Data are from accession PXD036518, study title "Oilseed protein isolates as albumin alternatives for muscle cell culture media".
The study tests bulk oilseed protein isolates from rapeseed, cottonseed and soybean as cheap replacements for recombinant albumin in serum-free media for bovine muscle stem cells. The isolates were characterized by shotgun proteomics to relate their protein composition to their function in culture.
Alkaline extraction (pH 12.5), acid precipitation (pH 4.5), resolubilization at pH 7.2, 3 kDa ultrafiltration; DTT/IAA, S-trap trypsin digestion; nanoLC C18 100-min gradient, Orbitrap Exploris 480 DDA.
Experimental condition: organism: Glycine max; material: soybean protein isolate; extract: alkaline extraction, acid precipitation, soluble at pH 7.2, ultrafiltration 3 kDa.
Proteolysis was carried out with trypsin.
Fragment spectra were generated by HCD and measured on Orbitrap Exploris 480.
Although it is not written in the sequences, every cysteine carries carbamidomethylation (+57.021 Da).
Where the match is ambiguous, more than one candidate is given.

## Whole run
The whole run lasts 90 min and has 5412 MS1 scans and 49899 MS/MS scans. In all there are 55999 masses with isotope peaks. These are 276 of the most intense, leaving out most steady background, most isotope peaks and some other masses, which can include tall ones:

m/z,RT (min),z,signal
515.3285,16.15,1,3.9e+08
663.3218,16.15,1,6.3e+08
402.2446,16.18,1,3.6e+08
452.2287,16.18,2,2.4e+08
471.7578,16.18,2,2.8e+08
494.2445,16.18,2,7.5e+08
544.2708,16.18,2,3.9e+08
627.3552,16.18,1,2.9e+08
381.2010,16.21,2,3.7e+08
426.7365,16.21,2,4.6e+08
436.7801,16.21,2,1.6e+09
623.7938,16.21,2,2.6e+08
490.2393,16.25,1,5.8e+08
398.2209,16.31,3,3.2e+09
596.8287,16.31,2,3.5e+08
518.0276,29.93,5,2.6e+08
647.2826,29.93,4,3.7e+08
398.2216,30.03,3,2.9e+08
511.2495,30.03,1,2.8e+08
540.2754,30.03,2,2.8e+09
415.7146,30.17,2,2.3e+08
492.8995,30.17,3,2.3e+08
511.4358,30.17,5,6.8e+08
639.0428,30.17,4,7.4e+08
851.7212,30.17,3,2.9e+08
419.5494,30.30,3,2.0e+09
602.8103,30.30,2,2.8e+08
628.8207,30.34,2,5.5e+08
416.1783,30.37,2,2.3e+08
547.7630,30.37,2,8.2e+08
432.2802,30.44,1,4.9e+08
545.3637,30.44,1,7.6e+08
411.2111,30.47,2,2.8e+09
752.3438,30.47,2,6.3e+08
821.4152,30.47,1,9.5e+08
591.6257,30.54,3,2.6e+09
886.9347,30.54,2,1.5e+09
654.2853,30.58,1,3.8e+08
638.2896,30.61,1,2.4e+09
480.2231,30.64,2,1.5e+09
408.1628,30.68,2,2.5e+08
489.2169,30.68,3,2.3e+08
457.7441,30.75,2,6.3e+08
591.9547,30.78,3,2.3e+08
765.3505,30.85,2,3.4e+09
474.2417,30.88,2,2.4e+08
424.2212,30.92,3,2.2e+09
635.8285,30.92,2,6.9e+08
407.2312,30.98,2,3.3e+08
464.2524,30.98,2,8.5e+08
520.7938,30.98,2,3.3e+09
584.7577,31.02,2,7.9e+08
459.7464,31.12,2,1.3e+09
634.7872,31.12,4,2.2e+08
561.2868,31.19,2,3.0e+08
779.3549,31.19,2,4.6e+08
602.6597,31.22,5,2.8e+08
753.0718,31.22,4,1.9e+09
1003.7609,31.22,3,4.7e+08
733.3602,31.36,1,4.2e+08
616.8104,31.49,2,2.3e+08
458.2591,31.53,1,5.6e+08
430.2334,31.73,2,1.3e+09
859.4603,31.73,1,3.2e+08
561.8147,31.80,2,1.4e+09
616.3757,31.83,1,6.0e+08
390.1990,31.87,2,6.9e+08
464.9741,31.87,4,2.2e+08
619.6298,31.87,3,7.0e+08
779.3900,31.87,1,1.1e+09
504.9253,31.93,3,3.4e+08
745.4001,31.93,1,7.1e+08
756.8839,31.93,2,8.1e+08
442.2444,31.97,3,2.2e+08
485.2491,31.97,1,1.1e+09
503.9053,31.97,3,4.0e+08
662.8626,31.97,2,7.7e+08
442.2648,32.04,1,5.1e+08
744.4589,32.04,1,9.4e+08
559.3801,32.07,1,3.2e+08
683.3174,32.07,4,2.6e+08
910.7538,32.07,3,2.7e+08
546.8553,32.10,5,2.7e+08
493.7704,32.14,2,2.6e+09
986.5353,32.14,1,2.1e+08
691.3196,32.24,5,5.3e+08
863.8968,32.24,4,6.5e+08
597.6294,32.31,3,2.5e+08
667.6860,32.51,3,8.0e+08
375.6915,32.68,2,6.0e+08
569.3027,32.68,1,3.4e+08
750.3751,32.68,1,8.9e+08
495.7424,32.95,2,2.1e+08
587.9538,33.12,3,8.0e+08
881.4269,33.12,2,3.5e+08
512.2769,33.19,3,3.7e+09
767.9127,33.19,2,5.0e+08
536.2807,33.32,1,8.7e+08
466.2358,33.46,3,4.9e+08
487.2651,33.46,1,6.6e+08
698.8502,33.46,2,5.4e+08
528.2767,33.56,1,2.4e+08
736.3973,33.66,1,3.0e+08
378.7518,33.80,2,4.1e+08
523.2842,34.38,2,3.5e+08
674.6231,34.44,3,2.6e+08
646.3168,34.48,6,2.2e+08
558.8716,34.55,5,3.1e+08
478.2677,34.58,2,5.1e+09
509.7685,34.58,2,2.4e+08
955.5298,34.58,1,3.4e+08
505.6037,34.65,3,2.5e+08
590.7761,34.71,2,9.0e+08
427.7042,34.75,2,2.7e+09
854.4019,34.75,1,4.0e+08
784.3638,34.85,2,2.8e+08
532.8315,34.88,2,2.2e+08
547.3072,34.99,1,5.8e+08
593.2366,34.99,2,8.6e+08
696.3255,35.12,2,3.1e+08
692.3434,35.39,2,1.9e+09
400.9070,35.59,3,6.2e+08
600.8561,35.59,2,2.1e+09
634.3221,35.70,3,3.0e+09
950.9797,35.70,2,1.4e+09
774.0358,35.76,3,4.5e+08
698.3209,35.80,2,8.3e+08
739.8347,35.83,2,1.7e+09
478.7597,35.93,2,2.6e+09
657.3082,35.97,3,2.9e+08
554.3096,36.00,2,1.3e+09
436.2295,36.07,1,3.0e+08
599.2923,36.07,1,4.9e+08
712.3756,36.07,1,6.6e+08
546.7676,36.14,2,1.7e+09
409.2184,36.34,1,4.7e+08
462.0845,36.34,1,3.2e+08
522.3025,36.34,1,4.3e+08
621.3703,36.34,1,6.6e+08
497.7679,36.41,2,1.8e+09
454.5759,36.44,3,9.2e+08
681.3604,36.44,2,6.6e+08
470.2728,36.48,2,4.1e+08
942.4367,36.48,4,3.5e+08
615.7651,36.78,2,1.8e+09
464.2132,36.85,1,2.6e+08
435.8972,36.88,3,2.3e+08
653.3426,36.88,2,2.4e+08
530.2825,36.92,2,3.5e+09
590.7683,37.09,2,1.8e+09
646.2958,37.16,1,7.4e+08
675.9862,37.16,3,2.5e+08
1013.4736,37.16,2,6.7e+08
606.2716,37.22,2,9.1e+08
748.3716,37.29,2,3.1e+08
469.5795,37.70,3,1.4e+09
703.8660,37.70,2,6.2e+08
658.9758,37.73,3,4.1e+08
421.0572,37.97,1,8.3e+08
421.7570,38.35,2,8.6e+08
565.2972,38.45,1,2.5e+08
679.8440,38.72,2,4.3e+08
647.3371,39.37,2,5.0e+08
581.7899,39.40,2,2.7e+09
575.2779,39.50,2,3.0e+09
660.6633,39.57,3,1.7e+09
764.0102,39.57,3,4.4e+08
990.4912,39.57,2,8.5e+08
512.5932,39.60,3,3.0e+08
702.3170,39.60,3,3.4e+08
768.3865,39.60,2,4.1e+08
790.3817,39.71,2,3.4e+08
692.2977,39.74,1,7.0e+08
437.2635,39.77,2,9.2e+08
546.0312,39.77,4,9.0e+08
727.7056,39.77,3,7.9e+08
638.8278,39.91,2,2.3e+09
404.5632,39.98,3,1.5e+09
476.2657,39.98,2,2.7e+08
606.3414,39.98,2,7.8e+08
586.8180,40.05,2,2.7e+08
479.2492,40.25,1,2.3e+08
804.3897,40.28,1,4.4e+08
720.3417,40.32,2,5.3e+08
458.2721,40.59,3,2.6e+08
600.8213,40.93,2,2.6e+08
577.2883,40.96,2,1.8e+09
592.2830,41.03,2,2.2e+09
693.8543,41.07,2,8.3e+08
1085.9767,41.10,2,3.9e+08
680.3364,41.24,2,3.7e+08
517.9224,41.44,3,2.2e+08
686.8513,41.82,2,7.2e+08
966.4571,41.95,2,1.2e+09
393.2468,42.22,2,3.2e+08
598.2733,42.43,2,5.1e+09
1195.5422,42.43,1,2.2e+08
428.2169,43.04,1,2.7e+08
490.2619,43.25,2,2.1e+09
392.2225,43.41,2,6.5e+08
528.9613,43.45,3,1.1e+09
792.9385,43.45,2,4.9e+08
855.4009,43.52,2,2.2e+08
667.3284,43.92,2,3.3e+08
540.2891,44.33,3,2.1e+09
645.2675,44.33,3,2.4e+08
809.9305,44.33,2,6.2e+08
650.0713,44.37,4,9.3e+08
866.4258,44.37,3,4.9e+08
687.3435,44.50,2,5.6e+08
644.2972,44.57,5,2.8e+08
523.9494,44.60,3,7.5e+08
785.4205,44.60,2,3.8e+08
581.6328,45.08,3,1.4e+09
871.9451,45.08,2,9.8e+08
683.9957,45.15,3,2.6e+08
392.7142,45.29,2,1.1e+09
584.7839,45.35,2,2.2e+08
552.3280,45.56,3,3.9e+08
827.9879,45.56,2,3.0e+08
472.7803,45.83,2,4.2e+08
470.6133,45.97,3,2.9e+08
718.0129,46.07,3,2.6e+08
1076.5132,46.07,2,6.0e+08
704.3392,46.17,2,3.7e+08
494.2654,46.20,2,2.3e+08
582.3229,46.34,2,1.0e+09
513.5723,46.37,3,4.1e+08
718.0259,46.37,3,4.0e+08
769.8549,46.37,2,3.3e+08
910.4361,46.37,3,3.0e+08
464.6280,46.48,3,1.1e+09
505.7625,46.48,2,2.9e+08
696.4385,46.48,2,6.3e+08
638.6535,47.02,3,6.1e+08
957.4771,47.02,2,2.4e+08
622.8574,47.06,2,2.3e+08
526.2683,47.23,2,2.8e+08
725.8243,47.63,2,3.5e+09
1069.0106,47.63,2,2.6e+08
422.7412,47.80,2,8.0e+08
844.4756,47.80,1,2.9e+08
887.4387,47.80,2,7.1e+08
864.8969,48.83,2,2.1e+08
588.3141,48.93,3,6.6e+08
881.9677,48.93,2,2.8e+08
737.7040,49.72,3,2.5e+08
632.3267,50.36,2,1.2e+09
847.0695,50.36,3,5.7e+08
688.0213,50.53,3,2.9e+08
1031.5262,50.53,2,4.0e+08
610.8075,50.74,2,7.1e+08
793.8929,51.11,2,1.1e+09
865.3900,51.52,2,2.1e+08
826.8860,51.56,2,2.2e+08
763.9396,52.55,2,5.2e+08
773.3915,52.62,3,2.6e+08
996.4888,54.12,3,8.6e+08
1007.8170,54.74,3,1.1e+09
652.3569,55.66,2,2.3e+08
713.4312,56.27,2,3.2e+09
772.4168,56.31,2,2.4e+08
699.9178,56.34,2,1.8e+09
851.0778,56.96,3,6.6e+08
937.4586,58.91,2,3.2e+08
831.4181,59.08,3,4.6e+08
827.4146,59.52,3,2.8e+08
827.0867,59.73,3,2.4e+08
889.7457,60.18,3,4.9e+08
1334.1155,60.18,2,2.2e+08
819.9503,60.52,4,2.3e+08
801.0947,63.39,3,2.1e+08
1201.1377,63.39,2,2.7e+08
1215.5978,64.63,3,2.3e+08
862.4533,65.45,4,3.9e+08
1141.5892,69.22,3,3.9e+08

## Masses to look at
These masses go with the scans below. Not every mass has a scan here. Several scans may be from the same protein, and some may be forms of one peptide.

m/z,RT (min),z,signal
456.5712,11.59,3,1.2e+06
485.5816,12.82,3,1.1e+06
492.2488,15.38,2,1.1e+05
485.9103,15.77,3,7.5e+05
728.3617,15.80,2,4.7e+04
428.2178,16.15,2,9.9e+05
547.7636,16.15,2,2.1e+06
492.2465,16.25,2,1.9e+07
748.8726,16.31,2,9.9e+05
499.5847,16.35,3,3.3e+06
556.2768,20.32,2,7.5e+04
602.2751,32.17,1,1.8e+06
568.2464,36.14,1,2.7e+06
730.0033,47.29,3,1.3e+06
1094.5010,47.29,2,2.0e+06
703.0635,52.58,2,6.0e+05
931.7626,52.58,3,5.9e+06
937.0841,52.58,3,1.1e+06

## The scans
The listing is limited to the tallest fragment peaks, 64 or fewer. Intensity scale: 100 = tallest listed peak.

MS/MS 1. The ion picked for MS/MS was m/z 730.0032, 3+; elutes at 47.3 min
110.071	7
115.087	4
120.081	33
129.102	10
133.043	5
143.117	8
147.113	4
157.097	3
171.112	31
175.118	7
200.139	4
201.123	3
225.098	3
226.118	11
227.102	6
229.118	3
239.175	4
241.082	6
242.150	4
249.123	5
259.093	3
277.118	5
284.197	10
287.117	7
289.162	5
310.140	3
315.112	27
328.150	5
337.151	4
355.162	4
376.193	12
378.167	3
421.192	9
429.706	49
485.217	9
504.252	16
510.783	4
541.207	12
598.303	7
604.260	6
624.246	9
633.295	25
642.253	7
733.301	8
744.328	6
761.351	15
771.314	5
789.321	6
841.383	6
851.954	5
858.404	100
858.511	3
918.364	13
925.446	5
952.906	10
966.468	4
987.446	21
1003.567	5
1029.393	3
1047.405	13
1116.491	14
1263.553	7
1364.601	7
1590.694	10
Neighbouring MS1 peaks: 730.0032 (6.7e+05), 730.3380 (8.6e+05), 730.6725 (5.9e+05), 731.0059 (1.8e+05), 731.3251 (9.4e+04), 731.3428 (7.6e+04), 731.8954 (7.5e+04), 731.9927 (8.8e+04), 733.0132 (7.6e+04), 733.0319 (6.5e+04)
Call: VAIPGCPETFEEPQEQSNR (confidence 0.99)
Source protein: Glycinin G4 (GY4, P02858)
Matched peaks: y(7) 858.404, y(7)++ 429.706, immonium F 120.081, b(2) 171.112, internal-PGC 315.112, y(5) 633.295, y(8) 987.446, y(4) 504.252, y(6) 761.351, y(9) 1116.491, internal-PGCPE 541.207, y(3) 376.193, internal-PQ 226.118, b(3) 284.197, y(16)++ 952.906, y(13) 1590.694, y(7)-NH3++ 421.192, y(8)-H2O++ 485.217, a(2) 143.117, internal-PETFEE 733.301, y(10) 1263.553, b(6) 598.303, internal-PGCPET 642.253, y(11) 1364.601, y(1) 175.118, y(6)-NH3 744.328, internal-PE 227.102, internal-PETFE 604.260, internal-EE-H2O 241.082, y(7)-NH3 841.383, immonium C(cam) 133.043, internal-PET 328.150, internal-FE 277.118, y(2) 289.162, b(9) 925.446, internal-TF 249.123, internal-EPQ-H2O 337.151, internal-EPQ 355.162, internal-PET-H2O 310.140, internal-ETF 378.167, internal-EE 259.093

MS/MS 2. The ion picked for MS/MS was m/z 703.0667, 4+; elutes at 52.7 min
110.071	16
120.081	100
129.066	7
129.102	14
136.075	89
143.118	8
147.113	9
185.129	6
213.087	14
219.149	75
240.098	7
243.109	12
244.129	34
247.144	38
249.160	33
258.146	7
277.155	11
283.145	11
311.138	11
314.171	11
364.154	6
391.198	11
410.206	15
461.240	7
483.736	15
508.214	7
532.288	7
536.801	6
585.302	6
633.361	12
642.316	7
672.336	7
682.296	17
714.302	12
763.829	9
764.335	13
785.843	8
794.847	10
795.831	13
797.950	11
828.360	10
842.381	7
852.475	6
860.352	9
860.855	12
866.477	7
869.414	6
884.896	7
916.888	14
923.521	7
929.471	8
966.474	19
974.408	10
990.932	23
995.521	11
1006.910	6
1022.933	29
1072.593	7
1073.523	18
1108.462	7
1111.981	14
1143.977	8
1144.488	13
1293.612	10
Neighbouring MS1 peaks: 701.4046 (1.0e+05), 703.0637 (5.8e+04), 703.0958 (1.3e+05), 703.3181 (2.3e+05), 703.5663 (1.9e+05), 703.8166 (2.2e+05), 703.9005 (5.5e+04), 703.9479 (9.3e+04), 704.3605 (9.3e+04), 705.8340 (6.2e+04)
Call: VFYLAGNPDIEYPETM(ox)QQQQQQK plus a calcium ion in place of two protons (+37.947 Da), site not determined (confidence 0.85)
Source protein: Glycinin G4 (GY4, P02858)
Matched peaks: immonium F 120.081, immonium Y 136.075, a(2) 219.149, b(2) 247.144, internal-YL-CO 249.160, y(16)++ 1022.933, y(16)-CH4SO++ 990.932, b(10)-NH3 1073.523, y(11)-CH4SO++ 682.296, b(3) 410.206, internal-PD 213.087, y(1)-H2O 129.102, y(14)++ 916.888, y(19)-CH4SO++ 1111.981, y(12)-CH4SO++ isotope 764.335, y(19)++ isotope 1144.488, y(12)++ 795.831, internal-AGN 243.109, y(11)++ 714.302, y(13)++ isotope 860.855, internal-FY-CO 283.145, internal-YL 277.155, internal-FY 311.138, y(15)++ 974.408, y(12)-CH4SO++ 763.829, y(1) 147.113, y(13)++ 860.352, y(19)++ 1143.977, y(5)-NH3 642.316, y(2)-NH3 258.146, y(14)-CH4SO++ 884.896, y(18)++ 1108.462, internal-AG 129.066, internal-LA 185.129

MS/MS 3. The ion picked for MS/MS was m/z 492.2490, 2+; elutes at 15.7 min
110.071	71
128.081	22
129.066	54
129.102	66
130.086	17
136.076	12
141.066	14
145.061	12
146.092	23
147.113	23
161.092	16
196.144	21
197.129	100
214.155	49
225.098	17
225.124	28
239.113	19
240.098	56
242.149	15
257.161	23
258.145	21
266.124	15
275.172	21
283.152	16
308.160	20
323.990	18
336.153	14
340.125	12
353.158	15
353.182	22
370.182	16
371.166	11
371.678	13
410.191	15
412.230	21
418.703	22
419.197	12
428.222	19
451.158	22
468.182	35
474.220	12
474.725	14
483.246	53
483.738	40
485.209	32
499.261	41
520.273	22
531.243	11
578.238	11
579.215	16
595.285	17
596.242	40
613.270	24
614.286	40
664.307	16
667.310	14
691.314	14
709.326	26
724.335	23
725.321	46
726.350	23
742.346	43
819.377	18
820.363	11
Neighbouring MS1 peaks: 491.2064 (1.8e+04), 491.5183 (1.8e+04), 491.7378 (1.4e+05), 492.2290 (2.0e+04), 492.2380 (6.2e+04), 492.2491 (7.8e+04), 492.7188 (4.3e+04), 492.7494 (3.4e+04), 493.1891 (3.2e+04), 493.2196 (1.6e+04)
Call: QLQDSHQK (confidence 0.99)
Source protein: Glycinin G4 (GY4, P02858) (or a close relative)
Matched peaks: immonium H 110.071, y(1)-H2O 129.102, p-H2O++ 483.246, a(2) 214.155, y(6)-NH3 725.321, y(6) 742.346, y(4) 499.261, y(5) 614.286, p-NH3++ 483.738, internal-QDSH 468.182, b(2)-NH3 225.124, b(6) 709.326, y(6)-H2O 724.335, y(2)-H2O 257.161, y(1) 147.113, b(3)-NH3 353.182, y(3) 412.230, y(2)-NH3 258.145, y(2) 275.172, y(7)++ 428.222, b(7)-H2O 819.377, y(1)-NH3 130.086, internal-SH 225.098, internal-SHQ 353.158, b(2) 242.149, b(7)-H2O++ 410.191, internal-HQ 266.124, b(6)-H2O 691.314, y(6)++ 371.678, internal-DSH 340.125, b(7)++ 419.197, b(7)-NH3 820.363

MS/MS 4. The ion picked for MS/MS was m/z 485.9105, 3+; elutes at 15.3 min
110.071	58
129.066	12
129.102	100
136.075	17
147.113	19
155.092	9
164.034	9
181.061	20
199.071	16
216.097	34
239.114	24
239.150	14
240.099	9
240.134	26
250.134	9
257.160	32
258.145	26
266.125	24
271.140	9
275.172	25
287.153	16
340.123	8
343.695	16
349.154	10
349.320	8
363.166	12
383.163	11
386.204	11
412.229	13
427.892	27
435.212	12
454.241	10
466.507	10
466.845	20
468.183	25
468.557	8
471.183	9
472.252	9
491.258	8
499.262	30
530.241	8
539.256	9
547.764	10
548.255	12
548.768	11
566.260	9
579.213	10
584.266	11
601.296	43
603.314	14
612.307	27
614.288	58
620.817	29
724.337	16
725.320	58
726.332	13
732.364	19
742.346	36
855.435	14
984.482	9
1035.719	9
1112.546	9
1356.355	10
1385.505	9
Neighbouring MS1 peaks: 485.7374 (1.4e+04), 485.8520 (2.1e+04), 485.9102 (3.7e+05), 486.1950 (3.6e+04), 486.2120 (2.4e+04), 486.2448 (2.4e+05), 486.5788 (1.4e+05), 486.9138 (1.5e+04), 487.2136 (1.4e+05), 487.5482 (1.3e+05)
Against scan 3, this peptide measures about 472.23 Da heavier. Shared peaks include that scan's y(1), y(2), y(3), y(4), y(5) and y(6).
Call: SQKQQ(deam)LQDSHQK (confidence 0.99)
Source protein: Glycinin G4 (GY4, P02858)
Matched peaks: y(1)-H2O 129.102, y(6)-NH3 725.320, immonium H 110.071, y(5) 614.288, b(5) 601.296, y(6) 742.346, b(2) 216.097, y(2)-H2O 257.160, y(4) 499.262, y(10)++ 620.817, y(10)-NH3++ 612.307, y(2)-NH3 258.145, internal-QDSH 468.183, y(2) 275.172, internal-HQ 266.125, y(1) 147.113, b(2)-NH3 199.071, y(6)-H2O 724.337, y(7) 855.435, y(3) 412.229, y(6)-NH3++ 363.166, y(9)-NH3++ 548.255, internal-KQQ(deam) 386.204, b(5)-NH3 584.266, y(9)-H2O++ 547.764, b(4)-H2O 454.241, y(9) 1112.546, b(4) 472.252, y(4)++ 250.134, y(8) 984.482, internal-DSH 340.123

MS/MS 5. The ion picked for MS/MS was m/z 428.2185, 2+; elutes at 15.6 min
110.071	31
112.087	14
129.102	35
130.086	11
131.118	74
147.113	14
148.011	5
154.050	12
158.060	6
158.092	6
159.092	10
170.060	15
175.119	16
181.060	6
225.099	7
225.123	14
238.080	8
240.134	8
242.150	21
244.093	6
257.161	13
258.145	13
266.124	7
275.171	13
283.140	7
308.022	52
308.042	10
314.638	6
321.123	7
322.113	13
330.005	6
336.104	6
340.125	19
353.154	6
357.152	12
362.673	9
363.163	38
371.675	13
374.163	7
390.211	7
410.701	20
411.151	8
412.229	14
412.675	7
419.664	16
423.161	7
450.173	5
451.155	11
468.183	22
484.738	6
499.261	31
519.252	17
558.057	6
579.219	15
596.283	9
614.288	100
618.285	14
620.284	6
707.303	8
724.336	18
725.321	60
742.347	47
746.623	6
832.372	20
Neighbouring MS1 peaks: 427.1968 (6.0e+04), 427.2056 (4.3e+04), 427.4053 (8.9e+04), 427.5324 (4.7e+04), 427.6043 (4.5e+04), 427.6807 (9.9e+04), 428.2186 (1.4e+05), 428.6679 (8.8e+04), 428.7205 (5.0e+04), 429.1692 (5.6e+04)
Compared with scan 3, this peptide measures about 128.06 Da lighter. Shared peaks include that scan's y(1), y(2), y(3), y(4), y(5), y(6) and y(6)++.
Call: LQDSHQK (confidence 0.99)
Source protein: Glycinin G4 (GY4, P02858) (or a close relative)
Matched peaks: y(5) 614.288, y(6)-NH3 725.321, y(6) 742.347, y(6)-NH3++ 363.163, y(1)-H2O 129.102, y(4) 499.261, immonium H 110.071, internal-QDSH 468.183, b(2) 242.150, internal-DSH 340.125, y(6)-H2O 724.336, y(3) 412.229, b(2)-NH3 225.123, y(1) 147.113, y(2)-NH3 258.145, y(2) 275.171, internal-DSH-H2O 322.113, y(2)-H2O 257.161, y(6)++ 371.675, y(1)-NH3 130.086, y(6)-H2O++ 362.673, y(5)-H2O 596.283, internal-SH 225.099, internal-HQ 266.124, internal-QD 244.093, internal-SHQ 353.154

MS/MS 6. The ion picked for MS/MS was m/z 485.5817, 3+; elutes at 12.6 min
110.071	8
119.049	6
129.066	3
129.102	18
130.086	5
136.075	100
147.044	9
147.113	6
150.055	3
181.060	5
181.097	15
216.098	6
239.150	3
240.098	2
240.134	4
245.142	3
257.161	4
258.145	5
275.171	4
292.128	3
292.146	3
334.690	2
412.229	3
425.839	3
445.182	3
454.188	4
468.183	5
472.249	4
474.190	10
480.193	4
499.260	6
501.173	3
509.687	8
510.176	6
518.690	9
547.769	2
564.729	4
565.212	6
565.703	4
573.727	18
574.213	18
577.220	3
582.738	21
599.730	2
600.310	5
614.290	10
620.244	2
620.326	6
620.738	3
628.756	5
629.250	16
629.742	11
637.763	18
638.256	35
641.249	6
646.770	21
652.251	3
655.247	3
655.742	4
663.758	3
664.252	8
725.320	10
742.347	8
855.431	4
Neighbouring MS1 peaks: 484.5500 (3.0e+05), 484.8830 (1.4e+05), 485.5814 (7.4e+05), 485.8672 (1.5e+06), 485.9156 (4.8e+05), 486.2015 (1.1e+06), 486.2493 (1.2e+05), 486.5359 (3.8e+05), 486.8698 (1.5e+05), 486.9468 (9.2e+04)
Relative to scan 4, the neutral mass is about 0.99 Da lighter. The peaks in common include scan 4's b(4), y(1), y(2), y(3), y(4), y(5), y(6) and y(7). Shifted by that mass, divided by the ion's charge: that scan's b(5) to 600.310, y(10)++ to 620.326.
Call: SQKQQLQDSHQK (confidence 0.99)
Source protein: Glycinin G4 (GY4, P02858)
Matched peaks: y(1)-H2O 129.102, y(6)-NH3 725.320, y(5) 614.290, y(6) 742.347, immonium H 110.071, y(4) 499.260, b(2) 216.098, y(10)++ 620.326, y(1) 147.113, y(1)-NH3 130.086, b(5) 600.310, y(2)-NH3 258.145, y(2) 275.171, y(2)-H2O 257.161, b(4) 472.249, y(7) 855.431, y(3) 412.229, b(5)-NH3++ 292.146, y(9)-NH3++ 547.769

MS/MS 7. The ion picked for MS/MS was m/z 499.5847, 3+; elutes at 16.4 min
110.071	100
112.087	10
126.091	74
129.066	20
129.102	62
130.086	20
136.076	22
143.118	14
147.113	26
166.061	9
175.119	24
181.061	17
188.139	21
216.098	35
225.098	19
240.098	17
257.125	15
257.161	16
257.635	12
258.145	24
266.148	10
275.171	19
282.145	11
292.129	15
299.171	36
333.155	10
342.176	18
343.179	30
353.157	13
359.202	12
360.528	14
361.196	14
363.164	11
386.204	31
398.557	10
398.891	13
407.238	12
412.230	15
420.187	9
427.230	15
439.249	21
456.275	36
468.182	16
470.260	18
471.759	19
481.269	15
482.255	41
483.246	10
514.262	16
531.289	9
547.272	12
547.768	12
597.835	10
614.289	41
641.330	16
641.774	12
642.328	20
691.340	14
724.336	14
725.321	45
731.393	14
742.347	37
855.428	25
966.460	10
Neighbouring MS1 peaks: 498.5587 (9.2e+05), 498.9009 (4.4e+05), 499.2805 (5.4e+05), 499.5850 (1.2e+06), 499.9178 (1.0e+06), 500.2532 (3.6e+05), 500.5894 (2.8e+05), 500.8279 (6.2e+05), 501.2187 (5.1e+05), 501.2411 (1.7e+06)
Compared with scan 6, this peptide measures about 42.01 Da heavier. Shared peaks include that scan's b(2), y(1), y(2), y(3), y(5), y(6) and y(7). Moved by the same mass, divided by the ion's charge: scan 6's b(4) to 514.262, y(10)++ to 641.330.
Call: SQK(ac)QQLQDSHQK (confidence 0.90)
Source protein: Glycinin G4 (GY4, P02858)
Matched peaks: immonium H 110.071, immonium K(ac)-NH3 126.091, y(1)-H2O 129.102, y(6)-NH3 725.321, y(5) 614.289, y(6) 742.347, internal-QK(ac) 299.171, b(2) 216.098, b(3) 386.204, y(1) 147.113, y(7) 855.428, y(2)-NH3 258.145, y(1)-NH3 130.086, internal-SH 225.098, y(2) 275.171, internal-QDSH 468.182, y(2)-H2O 257.161, b(4) 514.262, y(10)++ 641.330, internal-QQ 257.125, y(3) 412.230, internal-QK(ac)Q 427.230, immonium K(ac) 143.118, y(6)-H2O 724.336, internal-SHQ 353.157, y(9)-NH3++ 547.768, b(4)++ 257.635, y(9)-H2O++ 547.272, y(6)-NH3++ 363.164, y(8)-H2O++ 483.246, y(8)-NH3 966.460

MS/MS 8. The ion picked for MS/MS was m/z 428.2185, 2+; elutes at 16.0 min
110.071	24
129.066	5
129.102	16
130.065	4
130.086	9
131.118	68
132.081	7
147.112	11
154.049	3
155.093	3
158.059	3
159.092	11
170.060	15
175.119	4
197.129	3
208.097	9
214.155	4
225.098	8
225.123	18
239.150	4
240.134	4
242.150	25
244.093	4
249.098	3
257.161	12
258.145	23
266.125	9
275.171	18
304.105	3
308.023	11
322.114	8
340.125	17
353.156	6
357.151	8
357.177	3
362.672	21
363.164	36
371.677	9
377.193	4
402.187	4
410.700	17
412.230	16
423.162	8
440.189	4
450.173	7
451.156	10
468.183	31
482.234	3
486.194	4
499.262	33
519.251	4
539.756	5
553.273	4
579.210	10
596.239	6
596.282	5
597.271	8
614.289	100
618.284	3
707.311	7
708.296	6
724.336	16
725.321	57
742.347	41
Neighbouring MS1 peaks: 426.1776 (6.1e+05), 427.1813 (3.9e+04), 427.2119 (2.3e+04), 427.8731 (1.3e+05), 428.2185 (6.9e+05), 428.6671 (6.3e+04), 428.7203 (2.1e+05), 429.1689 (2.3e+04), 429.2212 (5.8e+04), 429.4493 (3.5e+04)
The same precursor as scan 5 and at about the same time. Recurring here: that scan's b(2), y(1), y(2), y(3), y(4), y(5), y(6) and y(6)++.
Call: LQDSHQK (confidence 0.99)
Source protein: Glycinin G4 (GY4, P02858) (or a close relative)
Matched peaks: y(5) 614.289, y(6)-NH3 725.321, y(6) 742.347, y(6)-NH3++ 363.164, y(4) 499.262, internal-QDSH 468.183, b(2) 242.150, immonium H 110.071, y(2)-NH3 258.145, y(6)-H2O++ 362.672, b(2)-NH3 225.123, y(2) 275.171, internal-DSH 340.125, y(6)-H2O 724.336, y(3) 412.230, y(1)-H2O 129.102, y(2)-H2O 257.161, y(1) 147.112, internal-HQ 266.125, y(6)++ 371.677, y(1)-NH3 130.086, internal-DSH-H2O 322.114, internal-SH 225.098, internal-SHQ 353.156, y(5)-H2O 596.282, internal-QD 244.093, a(2) 214.155, b(3) 357.177, y(4)-NH3 482.234

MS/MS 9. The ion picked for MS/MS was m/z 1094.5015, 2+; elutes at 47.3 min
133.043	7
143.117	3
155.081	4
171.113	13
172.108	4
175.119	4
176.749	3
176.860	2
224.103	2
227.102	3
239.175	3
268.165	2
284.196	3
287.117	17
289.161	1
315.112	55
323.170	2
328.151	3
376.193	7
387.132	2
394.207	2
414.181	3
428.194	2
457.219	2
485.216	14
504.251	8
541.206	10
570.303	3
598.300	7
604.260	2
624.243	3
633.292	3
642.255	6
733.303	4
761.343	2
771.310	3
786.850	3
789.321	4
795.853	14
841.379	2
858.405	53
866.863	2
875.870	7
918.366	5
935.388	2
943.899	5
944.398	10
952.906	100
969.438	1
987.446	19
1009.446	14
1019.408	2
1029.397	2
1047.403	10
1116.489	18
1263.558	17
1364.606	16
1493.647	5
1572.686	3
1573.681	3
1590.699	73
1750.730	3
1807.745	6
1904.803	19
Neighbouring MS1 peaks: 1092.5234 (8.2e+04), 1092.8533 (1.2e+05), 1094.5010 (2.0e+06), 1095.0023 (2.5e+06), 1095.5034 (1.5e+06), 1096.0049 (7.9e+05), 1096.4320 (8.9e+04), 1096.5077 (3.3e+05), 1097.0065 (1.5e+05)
Same neutral mass as scan 1, in a different charge state and at about the same time. Recurring here: that scan's y(5), y(7), y(8), y(9), y(10), y(11), y(13) and y(16)++.
Call: VAIPGCPETFEEPQEQSNR (confidence 0.99)
Source protein: Glycinin G4 (GY4, P02858)
Matched peaks: y(16)++ 952.906, y(13) 1590.699, internal-PGC 315.112, y(7) 858.405, y(16) 1904.803, y(8) 987.446, y(9) 1116.489, y(10) 1263.558, y(11) 1364.606, y(13)++ 795.853, y(17)++ 1009.446, b(2) 171.113, internal-PGCPE 541.206, y(16)-NH3++ 944.398, y(4) 504.251, b(6) 598.300, y(14)++ 875.870, immonium C(cam) 133.043, y(3) 376.193, internal-PGCPET 642.255, y(15) 1807.745, y(16)-H2O++ 943.899, y(12) 1493.647, internal-PETFEE 733.303, y(1) 175.119, internal-PG 155.081, y(14) 1750.730, y(5) 633.292, y(13)-H2O++ 786.850, internal-PET 328.151, internal-PE 227.102, a(2) 143.117, y(13)-NH3 1573.681, a(6) 570.303, b(3) 284.196, y(13)-H2O 1572.686, internal-CPE 387.132, internal-PETFE 604.260, y(7)-NH3 841.379, y(14)-H2O++ 866.863, internal-IPGC 428.194, internal-IPG 268.165, y(2) 289.161, y(8)-H2O 969.438

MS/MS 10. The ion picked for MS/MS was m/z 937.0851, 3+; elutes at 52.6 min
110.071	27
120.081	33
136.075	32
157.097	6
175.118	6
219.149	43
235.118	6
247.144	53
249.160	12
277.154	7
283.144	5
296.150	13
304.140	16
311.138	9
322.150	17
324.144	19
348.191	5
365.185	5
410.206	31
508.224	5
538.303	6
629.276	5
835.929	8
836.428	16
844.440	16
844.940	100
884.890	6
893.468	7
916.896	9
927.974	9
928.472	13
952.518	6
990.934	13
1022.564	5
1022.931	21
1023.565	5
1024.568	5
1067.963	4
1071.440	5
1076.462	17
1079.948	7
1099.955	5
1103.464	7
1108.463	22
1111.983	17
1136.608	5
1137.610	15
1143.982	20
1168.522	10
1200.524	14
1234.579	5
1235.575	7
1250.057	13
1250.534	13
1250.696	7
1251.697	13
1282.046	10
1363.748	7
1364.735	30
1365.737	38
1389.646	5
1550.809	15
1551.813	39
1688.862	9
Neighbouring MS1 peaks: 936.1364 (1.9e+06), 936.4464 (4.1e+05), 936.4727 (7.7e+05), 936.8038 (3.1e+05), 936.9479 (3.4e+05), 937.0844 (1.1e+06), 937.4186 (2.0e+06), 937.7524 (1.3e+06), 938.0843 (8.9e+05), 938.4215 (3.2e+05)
Call: VFYLAGNPDIEYPETM(ox)QQQQQQK + a calcium ion in place of two protons (+37.947 Da) (site open) (confidence 0.40)
Source protein: Glycinin G4 (GY4, P02858), if the peptide is right
Matched peaks: b(2) 247.144, a(2) 219.149, immonium F 120.081, immonium Y 136.075, b(3) 410.206, y(18)++ 1108.463, y(16)++ 1022.931, y(19)++ 1143.982, y(19)-CH4SO++ 1111.983, y(18)-CH4SO++ 1076.462, b(8)-H2O 844.440, y(20)++ 1200.524, y(16)-CH4SO++ 990.934, y(21)-CH4SO++ 1250.057, y(20)-CH4SO++ 1168.522, y(21)++ 1282.046, y(14)++ 916.896, y(17)++ 1079.948, y(14)-CH4SO++ 884.890, y(18)-NH3++ 1099.955, y(11) 1389.646, internal-YLA 348.191, y(17)-NH3++ 1071.440

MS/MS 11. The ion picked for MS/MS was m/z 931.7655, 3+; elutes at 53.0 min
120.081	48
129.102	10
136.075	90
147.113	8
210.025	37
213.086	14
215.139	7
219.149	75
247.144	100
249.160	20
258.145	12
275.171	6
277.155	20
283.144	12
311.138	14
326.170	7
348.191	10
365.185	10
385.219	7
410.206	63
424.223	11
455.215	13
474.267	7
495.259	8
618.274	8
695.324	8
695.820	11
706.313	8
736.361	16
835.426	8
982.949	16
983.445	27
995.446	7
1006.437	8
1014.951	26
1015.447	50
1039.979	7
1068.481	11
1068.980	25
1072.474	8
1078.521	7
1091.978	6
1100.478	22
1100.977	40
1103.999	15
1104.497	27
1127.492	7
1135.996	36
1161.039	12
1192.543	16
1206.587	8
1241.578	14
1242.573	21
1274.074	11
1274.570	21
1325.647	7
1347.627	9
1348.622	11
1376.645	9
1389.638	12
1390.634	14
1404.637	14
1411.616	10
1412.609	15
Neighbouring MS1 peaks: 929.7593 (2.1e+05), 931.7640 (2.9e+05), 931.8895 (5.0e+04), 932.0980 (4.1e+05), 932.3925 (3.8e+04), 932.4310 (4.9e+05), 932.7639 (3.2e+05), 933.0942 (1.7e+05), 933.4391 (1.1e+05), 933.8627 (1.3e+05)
Call: no reliable match

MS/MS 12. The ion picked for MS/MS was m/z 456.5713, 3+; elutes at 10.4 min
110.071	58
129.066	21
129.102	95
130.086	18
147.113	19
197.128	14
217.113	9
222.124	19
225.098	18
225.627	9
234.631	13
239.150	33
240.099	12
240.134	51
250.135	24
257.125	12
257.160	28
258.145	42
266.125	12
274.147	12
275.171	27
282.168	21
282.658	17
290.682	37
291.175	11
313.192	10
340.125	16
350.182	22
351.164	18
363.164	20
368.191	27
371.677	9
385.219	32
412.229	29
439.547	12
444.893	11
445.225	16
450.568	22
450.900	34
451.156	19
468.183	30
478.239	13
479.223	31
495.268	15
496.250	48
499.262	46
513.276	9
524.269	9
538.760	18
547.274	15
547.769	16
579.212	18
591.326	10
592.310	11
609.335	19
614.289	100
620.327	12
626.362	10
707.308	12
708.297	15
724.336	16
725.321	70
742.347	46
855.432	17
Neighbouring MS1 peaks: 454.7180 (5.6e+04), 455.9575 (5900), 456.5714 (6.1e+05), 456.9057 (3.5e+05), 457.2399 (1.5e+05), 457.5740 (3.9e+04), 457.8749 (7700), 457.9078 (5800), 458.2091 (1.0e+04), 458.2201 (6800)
Compared with scan 6, the neutral mass is about 87.03 Da lighter. The peaks in common include scan 6's y(1), y(2), y(3), y(4), y(5), y(6), y(7) and y(10)++. Moved by the same mass: scan 6's b(4) to 385.219 (b(3) here), b(5) to 513.276 (b(4) here).
Call: QKQQLQDSHQK (confidence 0.99)
Source protein: Glycinin G4 (GY4, P02858)
Matched peaks: y(5) 614.289, y(1)-H2O 129.102, y(6)-NH3 725.321, immonium H 110.071, b(2)-NH3 240.134, b(4)-NH3 496.250, y(4) 499.262, y(6) 742.347, y(2)-NH3 258.145, p-NH3+++ 450.900, b(2)-H2O 239.150, b(3) 385.219, internal-QDSH 468.183, y(3) 412.229, b(2) 257.160, b(3)-NH3 368.191, y(2) 275.171, y(4)++ 250.135, p-H2O+++ 450.568, y(6)-NH3++ 363.164, y(1) 147.113, b(5)-NH3 609.335, internal-SH 225.098, b(9)-NH3++ 538.760, y(1)-NH3 130.086, y(7) 855.432, y(6)-H2O 724.336, internal-DSH 340.125, y(9)-NH3++ 547.769, b(4)-H2O 495.268, b(9)++ 547.274, internal-HQ 266.125, y(10)++ 620.327, internal-QQ 257.125, b(5) 626.362, b(4) 513.276, y(6)++ 371.677

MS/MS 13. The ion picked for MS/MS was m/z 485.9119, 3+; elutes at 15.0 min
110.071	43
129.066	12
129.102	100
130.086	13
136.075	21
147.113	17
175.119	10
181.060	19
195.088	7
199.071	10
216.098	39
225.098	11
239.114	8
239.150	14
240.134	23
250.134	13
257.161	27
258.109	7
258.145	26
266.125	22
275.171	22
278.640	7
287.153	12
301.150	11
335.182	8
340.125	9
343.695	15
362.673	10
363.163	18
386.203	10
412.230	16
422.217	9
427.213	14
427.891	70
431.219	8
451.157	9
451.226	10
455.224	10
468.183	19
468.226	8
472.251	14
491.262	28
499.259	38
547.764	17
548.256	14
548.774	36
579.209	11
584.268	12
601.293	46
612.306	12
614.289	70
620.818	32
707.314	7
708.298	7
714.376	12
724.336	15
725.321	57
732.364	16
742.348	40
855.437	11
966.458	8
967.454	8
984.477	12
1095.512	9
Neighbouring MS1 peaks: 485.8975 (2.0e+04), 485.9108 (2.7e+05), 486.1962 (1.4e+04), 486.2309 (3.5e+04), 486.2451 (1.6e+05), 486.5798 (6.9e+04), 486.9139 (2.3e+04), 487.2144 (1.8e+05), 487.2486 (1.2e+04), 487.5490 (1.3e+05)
Same precursor as scan 4 and at about the same time. The peaks in common include that scan's y(3), y(4), y(4)++, y(5), y(6), y(7), y(8) and y(10)++.
Call: SQKQQ(deam)LQDSHQK (confidence 0.98)
Source protein: Glycinin G4 (GY4, P02858)
Matched peaks: y(1)-H2O 129.102, y(5) 614.289, y(6)-NH3 725.321, b(5) 601.293, immonium H 110.071, y(6) 742.348, b(2) 216.098, y(4) 499.259, y(10)++ 620.818, y(2)-H2O 257.161, y(2)-NH3 258.145, internal-HQ 266.125, y(2) 275.171, internal-QDSH 468.183, y(6)-NH3++ 363.163, y(9)-H2O++ 547.764, y(1) 147.113, y(3) 412.230, y(6)-H2O 724.336, b(4) 472.251, y(9)-NH3++ 548.256, y(1)-NH3 130.086, y(4)++ 250.134, b(6) 714.376, b(5)-NH3 584.268, y(8) 984.477, y(10)-NH3++ 612.306, b(5)++ 301.150, y(7) 855.437, internal-SH 225.098, internal-KQQ(deam) 386.203, b(4)-NH3 455.224, y(6)-H2O++ 362.673, b(2)-NH3 199.071, internal-DSH 340.125, y(9)-NH3 1095.512, y(8)-NH3 967.454, y(8)-H2O 966.458, internal-QQ(deam) 258.109

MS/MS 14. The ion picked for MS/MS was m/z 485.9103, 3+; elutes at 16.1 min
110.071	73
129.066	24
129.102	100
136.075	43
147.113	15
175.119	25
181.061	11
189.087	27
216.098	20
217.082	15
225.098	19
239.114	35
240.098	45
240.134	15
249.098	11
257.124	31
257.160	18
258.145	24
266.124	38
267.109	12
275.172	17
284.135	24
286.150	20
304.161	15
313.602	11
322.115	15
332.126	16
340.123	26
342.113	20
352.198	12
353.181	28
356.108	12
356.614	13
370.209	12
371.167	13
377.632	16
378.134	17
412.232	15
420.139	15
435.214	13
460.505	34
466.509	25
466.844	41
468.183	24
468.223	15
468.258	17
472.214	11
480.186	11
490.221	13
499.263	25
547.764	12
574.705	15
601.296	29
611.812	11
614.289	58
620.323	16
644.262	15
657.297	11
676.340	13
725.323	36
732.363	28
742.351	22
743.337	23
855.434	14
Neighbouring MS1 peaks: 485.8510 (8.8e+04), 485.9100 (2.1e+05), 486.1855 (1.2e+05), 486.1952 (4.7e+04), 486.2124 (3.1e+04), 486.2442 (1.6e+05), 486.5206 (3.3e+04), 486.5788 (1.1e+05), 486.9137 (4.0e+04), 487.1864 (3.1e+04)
Same precursor as scan 4. A modification may sit on another residue here, which would move the fragments between the two sites. Shared peaks include that scan's b(5), y(1), y(2), y(3), y(4), y(5), y(6) and y(7).
Call: SQ(deam)KQQLQDSHQK (confidence 0.85); alternatively SQKQ(deam)QLQDSHQK (confidence 0.05); alternatively SQKQQ(deam)LQDSHQK (confidence 0.05)
Source protein: Glycinin G4 (GY4, P02858)
Matched peaks for the leading candidate: y(1)-H2O 129.102, immonium H 110.071, y(5) 614.289, y(6)-NH3 725.323, b(5) 601.296, a(2) 189.087, internal-DSH 340.123, y(4) 499.263, internal-QDSH 468.183, y(2)-NH3 258.145, y(6) 742.351, y(2)-H2O 257.160, y(2) 275.172, y(10)++ 620.323, y(3) 412.232, y(1) 147.113, b(2) 217.082, internal-DSH-H2O 322.115, y(7) 855.434, y(11)-NH3++ 676.340, y(9)-NH3++ 547.764, internal-QQL 370.209, y(10)-NH3++ 611.812

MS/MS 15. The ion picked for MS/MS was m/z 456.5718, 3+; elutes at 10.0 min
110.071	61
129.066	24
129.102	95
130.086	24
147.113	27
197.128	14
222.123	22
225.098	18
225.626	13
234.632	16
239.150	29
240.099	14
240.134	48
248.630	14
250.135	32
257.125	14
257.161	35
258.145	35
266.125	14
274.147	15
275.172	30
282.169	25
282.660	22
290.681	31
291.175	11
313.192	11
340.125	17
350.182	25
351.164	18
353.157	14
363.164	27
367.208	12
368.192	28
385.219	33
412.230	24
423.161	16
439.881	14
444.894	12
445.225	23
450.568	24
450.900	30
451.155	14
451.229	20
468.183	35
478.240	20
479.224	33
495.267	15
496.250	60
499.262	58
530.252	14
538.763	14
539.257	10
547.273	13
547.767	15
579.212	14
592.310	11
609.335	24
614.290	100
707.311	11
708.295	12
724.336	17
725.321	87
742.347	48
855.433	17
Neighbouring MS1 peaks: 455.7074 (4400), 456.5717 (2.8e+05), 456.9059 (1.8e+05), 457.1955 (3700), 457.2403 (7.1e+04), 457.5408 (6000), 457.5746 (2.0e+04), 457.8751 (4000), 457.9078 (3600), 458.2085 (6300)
The same precursor as scan 12 and at about the same time. Recurring here: scan 12's y(1), y(2), y(3), y(4), y(4)++, y(5), y(6) and y(7).
Call: QKQQLQDSHQK (confidence 0.99)
Source protein: Glycinin G4 (GY4, P02858)
Matched peaks: y(5) 614.290, y(1)-H2O 129.102, y(6)-NH3 725.321, immonium H 110.071, b(4)-NH3 496.250, y(4) 499.262, y(6) 742.347, b(2)-NH3 240.134, y(2)-NH3 258.145, internal-QDSH 468.183, b(2) 257.161, b(3) 385.219, y(4)++ 250.135, p-NH3+++ 450.900, y(2) 275.172, b(2)-H2O 239.150, b(3)-NH3 368.192, y(1) 147.113, y(6)-NH3++ 363.164, y(3) 412.230, y(1)-NH3 130.086, p-H2O+++ 450.568, b(5)-NH3 609.335, internal-SH 225.098, internal-DSH 340.125, y(7) 855.433, y(6)-H2O 724.336, y(9)-NH3++ 547.767, b(4)-H2O 495.267, internal-SHQ 353.157, b(9)-NH3++ 538.763, internal-HQ 266.125, b(4)-NH3++ 248.630, internal-QQ 257.125, b(9)++ 547.273, b(3)-H2O 367.208

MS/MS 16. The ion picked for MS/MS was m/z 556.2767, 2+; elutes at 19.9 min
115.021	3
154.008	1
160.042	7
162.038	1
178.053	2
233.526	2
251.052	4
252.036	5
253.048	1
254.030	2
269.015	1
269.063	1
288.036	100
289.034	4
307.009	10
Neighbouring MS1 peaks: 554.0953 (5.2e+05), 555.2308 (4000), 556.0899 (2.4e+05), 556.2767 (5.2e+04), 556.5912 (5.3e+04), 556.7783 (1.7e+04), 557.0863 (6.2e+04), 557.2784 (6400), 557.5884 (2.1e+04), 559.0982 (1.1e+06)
Call: QQLQDSHQK (confidence 0.60)
Source protein: Glycinin G4 (GY4, P02858) (or a close relative), if the peptide is right
Matched peaks: no assignments

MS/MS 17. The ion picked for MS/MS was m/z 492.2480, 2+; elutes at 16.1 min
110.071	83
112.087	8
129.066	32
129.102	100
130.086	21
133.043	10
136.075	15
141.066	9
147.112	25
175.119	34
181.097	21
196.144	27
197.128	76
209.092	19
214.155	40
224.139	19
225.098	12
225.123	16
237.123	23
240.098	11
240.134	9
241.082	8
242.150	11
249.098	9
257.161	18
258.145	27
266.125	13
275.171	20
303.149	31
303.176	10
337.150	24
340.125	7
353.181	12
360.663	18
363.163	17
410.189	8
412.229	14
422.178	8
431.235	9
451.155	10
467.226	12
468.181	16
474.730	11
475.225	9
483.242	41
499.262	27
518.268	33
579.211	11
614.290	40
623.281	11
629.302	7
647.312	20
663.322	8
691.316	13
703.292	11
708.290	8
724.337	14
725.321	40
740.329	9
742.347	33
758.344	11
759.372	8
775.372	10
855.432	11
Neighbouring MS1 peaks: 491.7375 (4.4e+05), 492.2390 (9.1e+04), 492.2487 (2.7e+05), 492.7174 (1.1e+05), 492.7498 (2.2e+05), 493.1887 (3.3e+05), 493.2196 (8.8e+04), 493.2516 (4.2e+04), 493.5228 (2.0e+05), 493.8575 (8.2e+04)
Same precursor as scan 3 and at about the same time. Recurring here: scan 3's b(2), y(1), y(2), y(3), y(4), y(5) and y(6).
Call: QLQDSHQK (confidence 0.99)
Source protein: Glycinin G4 (GY4, P02858) (or a close relative)
Matched peaks: y(1)-H2O 129.102, immonium H 110.071, p-H2O++ 483.242, y(5) 614.290, a(2) 214.155, y(6)-NH3 725.321, y(6) 742.347, y(4) 499.262, y(2)-NH3 258.145, y(1) 147.112, y(1)-NH3 130.086, y(2) 275.171, b(2)-H2O 224.139, y(2)-H2O 257.161, y(6)-NH3++ 363.163, b(2)-NH3 225.123, internal-QDSH 468.181, y(6)-H2O 724.337, y(3) 412.229, b(6)-H2O 691.316, internal-HQ 266.125, internal-SH 225.098, b(4)-H2O 467.226, b(3)-NH3 353.181, y(7) 855.432, b(2) 242.150, b(7)-H2O++ 410.189, internal-DSH 340.125

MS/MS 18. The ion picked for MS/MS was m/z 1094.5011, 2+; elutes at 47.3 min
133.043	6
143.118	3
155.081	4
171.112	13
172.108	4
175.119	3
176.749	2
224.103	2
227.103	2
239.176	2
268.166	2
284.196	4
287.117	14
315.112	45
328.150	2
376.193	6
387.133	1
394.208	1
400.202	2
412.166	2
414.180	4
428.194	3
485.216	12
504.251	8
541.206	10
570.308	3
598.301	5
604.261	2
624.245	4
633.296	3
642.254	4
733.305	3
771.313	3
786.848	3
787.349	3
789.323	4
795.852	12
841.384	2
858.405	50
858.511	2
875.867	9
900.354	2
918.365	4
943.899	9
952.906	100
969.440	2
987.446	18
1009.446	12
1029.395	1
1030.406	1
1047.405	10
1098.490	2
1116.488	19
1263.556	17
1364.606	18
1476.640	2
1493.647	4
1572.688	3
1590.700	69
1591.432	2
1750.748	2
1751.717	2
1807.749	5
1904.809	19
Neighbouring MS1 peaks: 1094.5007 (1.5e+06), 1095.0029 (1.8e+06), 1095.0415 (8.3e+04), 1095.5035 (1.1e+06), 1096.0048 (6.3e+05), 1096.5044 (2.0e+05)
The same neutral mass as scan 1, in a different charge state and at about the same time. Shared peaks include that scan's y(5), y(7), y(8), y(9), y(10), y(11), y(13) and y(16)++.
Call: VAIPGCPETFEEPQEQSNR (confidence 0.99)
Source protein: Glycinin G4 (GY4, P02858)
Matched peaks: y(16)++ 952.906, y(13) 1590.700, y(7) 858.405, internal-PGC 315.112, y(16) 1904.809, y(9) 1116.488, y(8) 987.446, y(11) 1364.606, y(10) 1263.556, b(2) 171.112, y(17)++ 1009.446, y(13)++ 795.852, internal-PGCPE 541.206, y(16)-H2O++ 943.899, y(14)++ 875.867, y(4) 504.251, y(3) 376.193, immonium C(cam) 133.043, y(15) 1807.749, b(6) 598.301, internal-PGCPET 642.254, b(3) 284.196, internal-PG 155.081, y(12) 1493.647, internal-IPGC 428.194, a(2) 143.118, a(6) 570.308, y(13)-H2O 1572.688, y(13)-H2O++ isotope 787.349, y(1) 175.119, y(5) 633.296, internal-PETFEE 733.305, y(13)-H2O++ 786.848, y(7)-NH3 841.384, internal-PE 227.103, internal-PET 328.150, internal-IPG 268.166, y(8)-H2O 969.440, internal-PGCP 412.166, internal-PETFE 604.261, internal-CPE 387.133

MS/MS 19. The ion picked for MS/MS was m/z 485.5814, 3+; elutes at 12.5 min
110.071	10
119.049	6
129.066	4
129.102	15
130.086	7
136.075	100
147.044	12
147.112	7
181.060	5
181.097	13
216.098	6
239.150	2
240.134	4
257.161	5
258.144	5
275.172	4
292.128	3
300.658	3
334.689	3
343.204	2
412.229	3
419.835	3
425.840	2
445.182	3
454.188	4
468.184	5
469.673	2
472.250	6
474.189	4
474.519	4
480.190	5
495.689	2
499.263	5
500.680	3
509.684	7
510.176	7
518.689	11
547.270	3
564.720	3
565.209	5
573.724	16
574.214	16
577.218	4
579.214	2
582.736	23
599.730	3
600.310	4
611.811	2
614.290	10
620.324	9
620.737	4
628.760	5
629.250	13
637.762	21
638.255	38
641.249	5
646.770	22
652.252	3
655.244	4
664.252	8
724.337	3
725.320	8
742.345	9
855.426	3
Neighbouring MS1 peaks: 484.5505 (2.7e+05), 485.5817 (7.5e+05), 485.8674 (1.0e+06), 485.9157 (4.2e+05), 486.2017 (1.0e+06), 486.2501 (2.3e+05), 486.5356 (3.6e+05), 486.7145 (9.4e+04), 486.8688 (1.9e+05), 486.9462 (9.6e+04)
Same precursor as scan 6 and at about the same time. Recurring here: that scan's y(1), y(2), y(3), y(4), y(5), y(6), y(7) and y(10)++.
Call: SQKQQLQDSHQK (confidence 0.99)
Source protein: Glycinin G4 (GY4, P02858)
Matched peaks: y(1)-H2O 129.102, y(5) 614.290, immonium H 110.071, y(10)++ 620.324, y(6) 742.345, y(6)-NH3 725.320, y(1)-NH3 130.086, y(1) 147.112, b(2) 216.098, b(4) 472.250, y(4) 499.263, y(2)-H2O 257.161, y(2)-NH3 258.144, b(5) 600.310, y(2) 275.172, y(9)-H2O++ 547.270, y(6)-H2O 724.337, y(7) 855.426, y(3) 412.229, b(5)++ 300.658, y(10)-NH3++ 611.811

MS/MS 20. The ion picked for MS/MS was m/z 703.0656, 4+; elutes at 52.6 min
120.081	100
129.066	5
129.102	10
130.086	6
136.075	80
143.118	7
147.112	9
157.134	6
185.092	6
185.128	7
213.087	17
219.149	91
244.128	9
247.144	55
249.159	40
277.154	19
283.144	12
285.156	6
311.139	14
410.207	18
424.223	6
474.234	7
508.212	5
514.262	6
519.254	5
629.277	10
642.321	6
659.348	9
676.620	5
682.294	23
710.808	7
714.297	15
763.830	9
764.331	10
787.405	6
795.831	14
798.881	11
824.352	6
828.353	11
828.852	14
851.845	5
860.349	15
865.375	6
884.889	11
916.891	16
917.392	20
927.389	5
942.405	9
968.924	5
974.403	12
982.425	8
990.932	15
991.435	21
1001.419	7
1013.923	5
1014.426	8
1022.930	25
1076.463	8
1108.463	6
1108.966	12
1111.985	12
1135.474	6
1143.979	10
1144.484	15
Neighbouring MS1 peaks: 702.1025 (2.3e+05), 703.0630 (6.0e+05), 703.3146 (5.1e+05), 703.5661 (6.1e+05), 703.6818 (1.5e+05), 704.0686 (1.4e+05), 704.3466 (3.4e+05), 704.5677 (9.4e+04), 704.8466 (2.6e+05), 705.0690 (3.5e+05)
The same precursor as scan 2 and at about the same time. Shared peaks include that scan's y(11)++, y(12)++, y(13)++, y(14)++, y(15)++, y(16)++, y(18)++ and y(19)++.
Call: VFYLAGNPDIEYPETM(ox)QQQQQQK with a calcium ion in place of two protons (+37.947 Da); the site is not settled (confidence 0.85)
Source protein: Glycinin G4 (GY4, P02858)
Matched peaks: immonium F 120.081, a(2) 219.149, immonium Y 136.075, b(2) 247.144, internal-YL-CO 249.159, y(16)++ 1022.930, y(11)-CH4SO++ 682.294, y(16)-CH4SO++ isotope 991.435, y(14)++ isotope 917.392, internal-YL 277.154, b(3) 410.207, internal-PD 213.087, y(14)++ 916.891, y(16)-CH4SO++ 990.932, y(19)++ isotope 1144.484, y(13)++ 860.349, y(11)++ 714.297, internal-FY 311.139, y(12)++ 795.831, y(13)-CH4SO++ isotope 828.852, internal-FY-CO 283.144, y(15)++ 974.403, y(18)++ isotope 1108.966, y(19)-CH4SO++ 1111.985, y(14)-CH4SO++ 884.889, y(13)-CH4SO++ 828.353, y(1)-H2O 129.102, y(12)-CH4SO++ isotope 764.331, y(19)++ 1143.979, y(5) 659.348, y(12)-CH4SO++ 763.830, y(15)-CH4SO++ 942.405, y(1) 147.112, y(18)-CH4SO++ 1076.463, y(16)-NH3++ 1014.426, internal-LA 185.128, internal-LA-CO 157.134, y(5)-NH3 642.321, y(6) 787.405, y(18)++ 1108.463, y(19)-NH3++ 1135.474, internal-FYL 424.223, internal-PD-CO 185.092, y(4)-NH3 514.262, y(1)-NH3 130.086, internal-AG 129.066, y(16)-H2O++ 1013.923

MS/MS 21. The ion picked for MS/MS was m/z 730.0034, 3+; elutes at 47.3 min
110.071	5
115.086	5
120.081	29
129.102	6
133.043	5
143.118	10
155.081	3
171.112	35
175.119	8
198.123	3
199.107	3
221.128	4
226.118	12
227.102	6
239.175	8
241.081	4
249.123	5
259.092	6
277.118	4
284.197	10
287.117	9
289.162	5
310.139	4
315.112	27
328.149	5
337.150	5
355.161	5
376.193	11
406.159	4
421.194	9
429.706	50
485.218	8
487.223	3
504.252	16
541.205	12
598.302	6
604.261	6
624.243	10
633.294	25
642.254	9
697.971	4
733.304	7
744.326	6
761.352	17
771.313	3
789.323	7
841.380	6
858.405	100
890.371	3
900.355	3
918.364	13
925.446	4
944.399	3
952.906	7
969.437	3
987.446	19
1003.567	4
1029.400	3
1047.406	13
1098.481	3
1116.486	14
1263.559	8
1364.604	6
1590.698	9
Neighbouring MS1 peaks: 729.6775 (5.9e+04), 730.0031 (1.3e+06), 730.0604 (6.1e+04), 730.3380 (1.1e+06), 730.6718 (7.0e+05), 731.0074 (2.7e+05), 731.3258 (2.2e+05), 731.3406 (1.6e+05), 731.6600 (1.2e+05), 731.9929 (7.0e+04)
The same neutral mass as scan 9, at another charge and at about the same time. Recurring here: scan 9's y(5), y(7), y(8), y(9), y(10), y(11), y(13) and y(16)++.
Call: VAIPGCPETFEEPQEQSNR (confidence 0.99)
Source protein: Glycinin G4 (GY4, P02858)
Matched peaks: y(7) 858.405, y(7)++ 429.706, b(2) 171.112, immonium F 120.081, internal-PGC 315.112, y(5) 633.294, y(8) 987.446, y(6) 761.352, y(4) 504.252, y(9) 1116.486, internal-PGCPE 541.205, internal-PQ 226.118, y(3) 376.193, a(2) 143.118, b(3) 284.197, y(7)-NH3++ 421.194, y(13) 1590.698, internal-PGCPET 642.254, y(10) 1263.559, y(1) 175.119, y(8)-H2O++ 485.218, y(16)++ 952.906, internal-PETFEE 733.304, y(11) 1364.604, internal-EE 259.092, internal-PE 227.102, internal-PETFE 604.261, y(7)-NH3 841.380, b(6) 598.302, y(6)-NH3 744.326, internal-PET 328.149, immonium C(cam) 133.043, y(2) 289.162, internal-EPQ-H2O 337.150, internal-EPQ 355.161, internal-TF 249.123, internal-FE 277.118, internal-TF-CO 221.128, internal-PET-H2O 310.139, b(9) 925.446, internal-EE-H2O 241.081, internal-FEE 406.159, internal-PE-CO 199.107, y(8)-H2O 969.437, y(9)-H2O 1098.481, internal-PQ-CO 198.123, y(4)-NH3 487.223, y(16)-NH3++ 944.399, internal-PG 155.081

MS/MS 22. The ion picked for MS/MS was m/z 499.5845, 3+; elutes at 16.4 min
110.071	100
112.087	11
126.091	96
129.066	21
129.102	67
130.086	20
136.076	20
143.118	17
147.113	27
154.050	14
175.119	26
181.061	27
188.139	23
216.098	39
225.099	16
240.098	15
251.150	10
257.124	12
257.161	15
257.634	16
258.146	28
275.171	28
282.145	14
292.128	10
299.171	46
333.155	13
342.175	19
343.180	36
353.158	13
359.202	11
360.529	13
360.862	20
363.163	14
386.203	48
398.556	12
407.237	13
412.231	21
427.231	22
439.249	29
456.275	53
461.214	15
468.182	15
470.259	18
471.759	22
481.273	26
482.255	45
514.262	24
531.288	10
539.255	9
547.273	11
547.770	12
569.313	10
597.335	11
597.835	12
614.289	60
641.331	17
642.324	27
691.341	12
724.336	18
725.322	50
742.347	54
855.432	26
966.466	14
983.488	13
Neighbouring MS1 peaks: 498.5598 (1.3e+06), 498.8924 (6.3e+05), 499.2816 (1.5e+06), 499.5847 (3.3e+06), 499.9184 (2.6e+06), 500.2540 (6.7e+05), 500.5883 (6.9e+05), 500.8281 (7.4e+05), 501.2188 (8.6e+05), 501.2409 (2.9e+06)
The same precursor as scan 7 and at about the same time. The peaks in common include that scan's b(4)++, y(1), y(2), y(3), y(5), y(6), y(7) and y(10)++.
Call: SQK(ac)QQLQDSHQK (confidence 0.90)
Source protein: Glycinin G4 (GY4, P02858)
Matched peaks: immonium H 110.071, immonium K(ac)-NH3 126.091, y(1)-H2O 129.102, y(5) 614.289, y(6) 742.347, y(6)-NH3 725.322, b(3) 386.203, internal-QK(ac) 299.171, b(2) 216.098, y(2)-NH3 258.146, y(2) 275.171, y(1) 147.113, b(5) 642.324, y(7) 855.432, b(4) 514.262, internal-QK(ac)Q 427.231, y(3) 412.231, y(1)-NH3 130.086, y(6)-H2O 724.336, y(10)++ 641.331, immonium K(ac) 143.118, internal-SH 225.099, b(4)++ 257.634, y(2)-H2O 257.161, internal-QDSH 468.182, y(6)-NH3++ 363.163, y(8)-NH3 966.466, y(8) 983.488, internal-SHQ 353.158, internal-QQ 257.124, y(9)-NH3++ 547.770, y(9)-H2O++ 547.273

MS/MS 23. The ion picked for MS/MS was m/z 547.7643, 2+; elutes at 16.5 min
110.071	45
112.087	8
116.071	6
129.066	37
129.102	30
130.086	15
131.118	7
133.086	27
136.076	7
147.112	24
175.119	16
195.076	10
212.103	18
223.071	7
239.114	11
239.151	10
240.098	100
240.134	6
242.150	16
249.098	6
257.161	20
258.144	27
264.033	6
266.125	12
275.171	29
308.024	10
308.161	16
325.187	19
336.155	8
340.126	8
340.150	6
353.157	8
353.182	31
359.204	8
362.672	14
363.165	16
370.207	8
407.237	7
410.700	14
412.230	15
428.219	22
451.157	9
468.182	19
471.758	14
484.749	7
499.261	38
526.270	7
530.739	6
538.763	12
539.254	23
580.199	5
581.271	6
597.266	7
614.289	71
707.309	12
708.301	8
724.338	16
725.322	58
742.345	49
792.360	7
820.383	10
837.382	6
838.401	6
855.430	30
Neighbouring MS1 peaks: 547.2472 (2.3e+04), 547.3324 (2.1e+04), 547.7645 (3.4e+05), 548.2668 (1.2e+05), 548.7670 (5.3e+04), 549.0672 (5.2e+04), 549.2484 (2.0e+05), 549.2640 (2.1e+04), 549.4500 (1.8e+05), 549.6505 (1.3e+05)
Compared with scan 3, the neutral mass is about 111.03 Da heavier. Recurring here: that scan's y(1), y(2), y(3), y(4), y(5), y(6) and y(7)++. Shifted by that mass: scan 3's b(2) to 353.182 (b(3) here).
Call: (pyro)-QQLQDSHQK (confidence 0.99)
Source protein: Glycinin G4 (GY4, P02858) (or a close relative)
Matched peaks: b(2) 240.098, y(5) 614.289, y(6)-NH3 725.322, y(6) 742.345, immonium H 110.071, y(4) 499.261, b(3) 353.182, y(7) 855.430, y(1)-H2O 129.102, y(2) 275.171, y(2)-NH3 258.144, y(1) 147.112, p-NH3++ 539.254, y(7)++ 428.219, y(2)-H2O 257.161, internal-QDSH 468.182, a(3) 325.187, a(2) 212.103, y(6)-NH3++ 363.165, internal-QL 242.150, y(6)-H2O 724.338, y(1)-NH3 130.086, y(3) 412.230, y(6)-H2O++ 362.672, p-H2O++ 538.763, internal-HQ 266.125, internal-DSH 340.126, internal-QLQ 370.207, internal-SHQ 353.157, b(3)-NH3 336.155, y(5)-NH3 597.266, b(2)-NH3 223.071, y(7)-NH3 838.401

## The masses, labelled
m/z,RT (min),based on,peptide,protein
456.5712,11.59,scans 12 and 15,QKQQLQDSHQK,GY4
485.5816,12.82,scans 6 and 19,SQKQQLQDSHQK,GY4
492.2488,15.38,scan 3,QLQDSHQK,GY4 (or a close relative)
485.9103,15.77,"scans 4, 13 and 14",SQKQQ(deam)LQDSHQK,GY4
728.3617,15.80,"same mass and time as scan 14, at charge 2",SQ(deam)KQQLQDSHQK (site uncertain),GY4
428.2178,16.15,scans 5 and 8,LQDSHQK,GY4 (or a close relative)
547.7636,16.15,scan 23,(pyro)-QQLQDSHQK,GY4 (or a close relative)
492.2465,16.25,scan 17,QLQDSHQK,GY4 (or a close relative)
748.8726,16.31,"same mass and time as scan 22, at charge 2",SQK(ac)QQLQDSHQK,GY4
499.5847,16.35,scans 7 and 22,SQK(ac)QQLQDSHQK,GY4
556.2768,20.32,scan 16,QQLQDSHQK (uncertain),"GY4 (or a close relative), if the peptide is right"
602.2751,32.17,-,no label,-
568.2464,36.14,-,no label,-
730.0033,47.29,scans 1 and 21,VAIPGCPETFEEPQEQSNR,GY4
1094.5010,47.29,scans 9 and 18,VAIPGCPETFEEPQEQSNR,GY4
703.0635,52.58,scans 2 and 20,VFYLAGNPDIEYPETM(ox)QQQQQQK with a calcium ion in place of two protons (+37.947 Da); the site is not settled,GY4
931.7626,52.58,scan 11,no label,-
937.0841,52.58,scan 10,VFYLAGNPDIEYPETM(ox)QQQQQQK with a calcium ion in place of two protons (+37.947 Da); the site is not settled (only a guess),"GY4, if the peptide is right"

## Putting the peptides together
- Scans 1, 2, 3, 4, 5, 6, 7, 8, 9, 12, 13, 14, 15, 17, 18, 19, 20, 21, 22 and 23: 7 peptides of Glycinin G4 (GY4, P02858). These scans cover residues 103-121, 126-137 and 186-208 of its 563 residues. 3 of the peptides could also come from a close relative. Scans 10 and 16 may belong here too.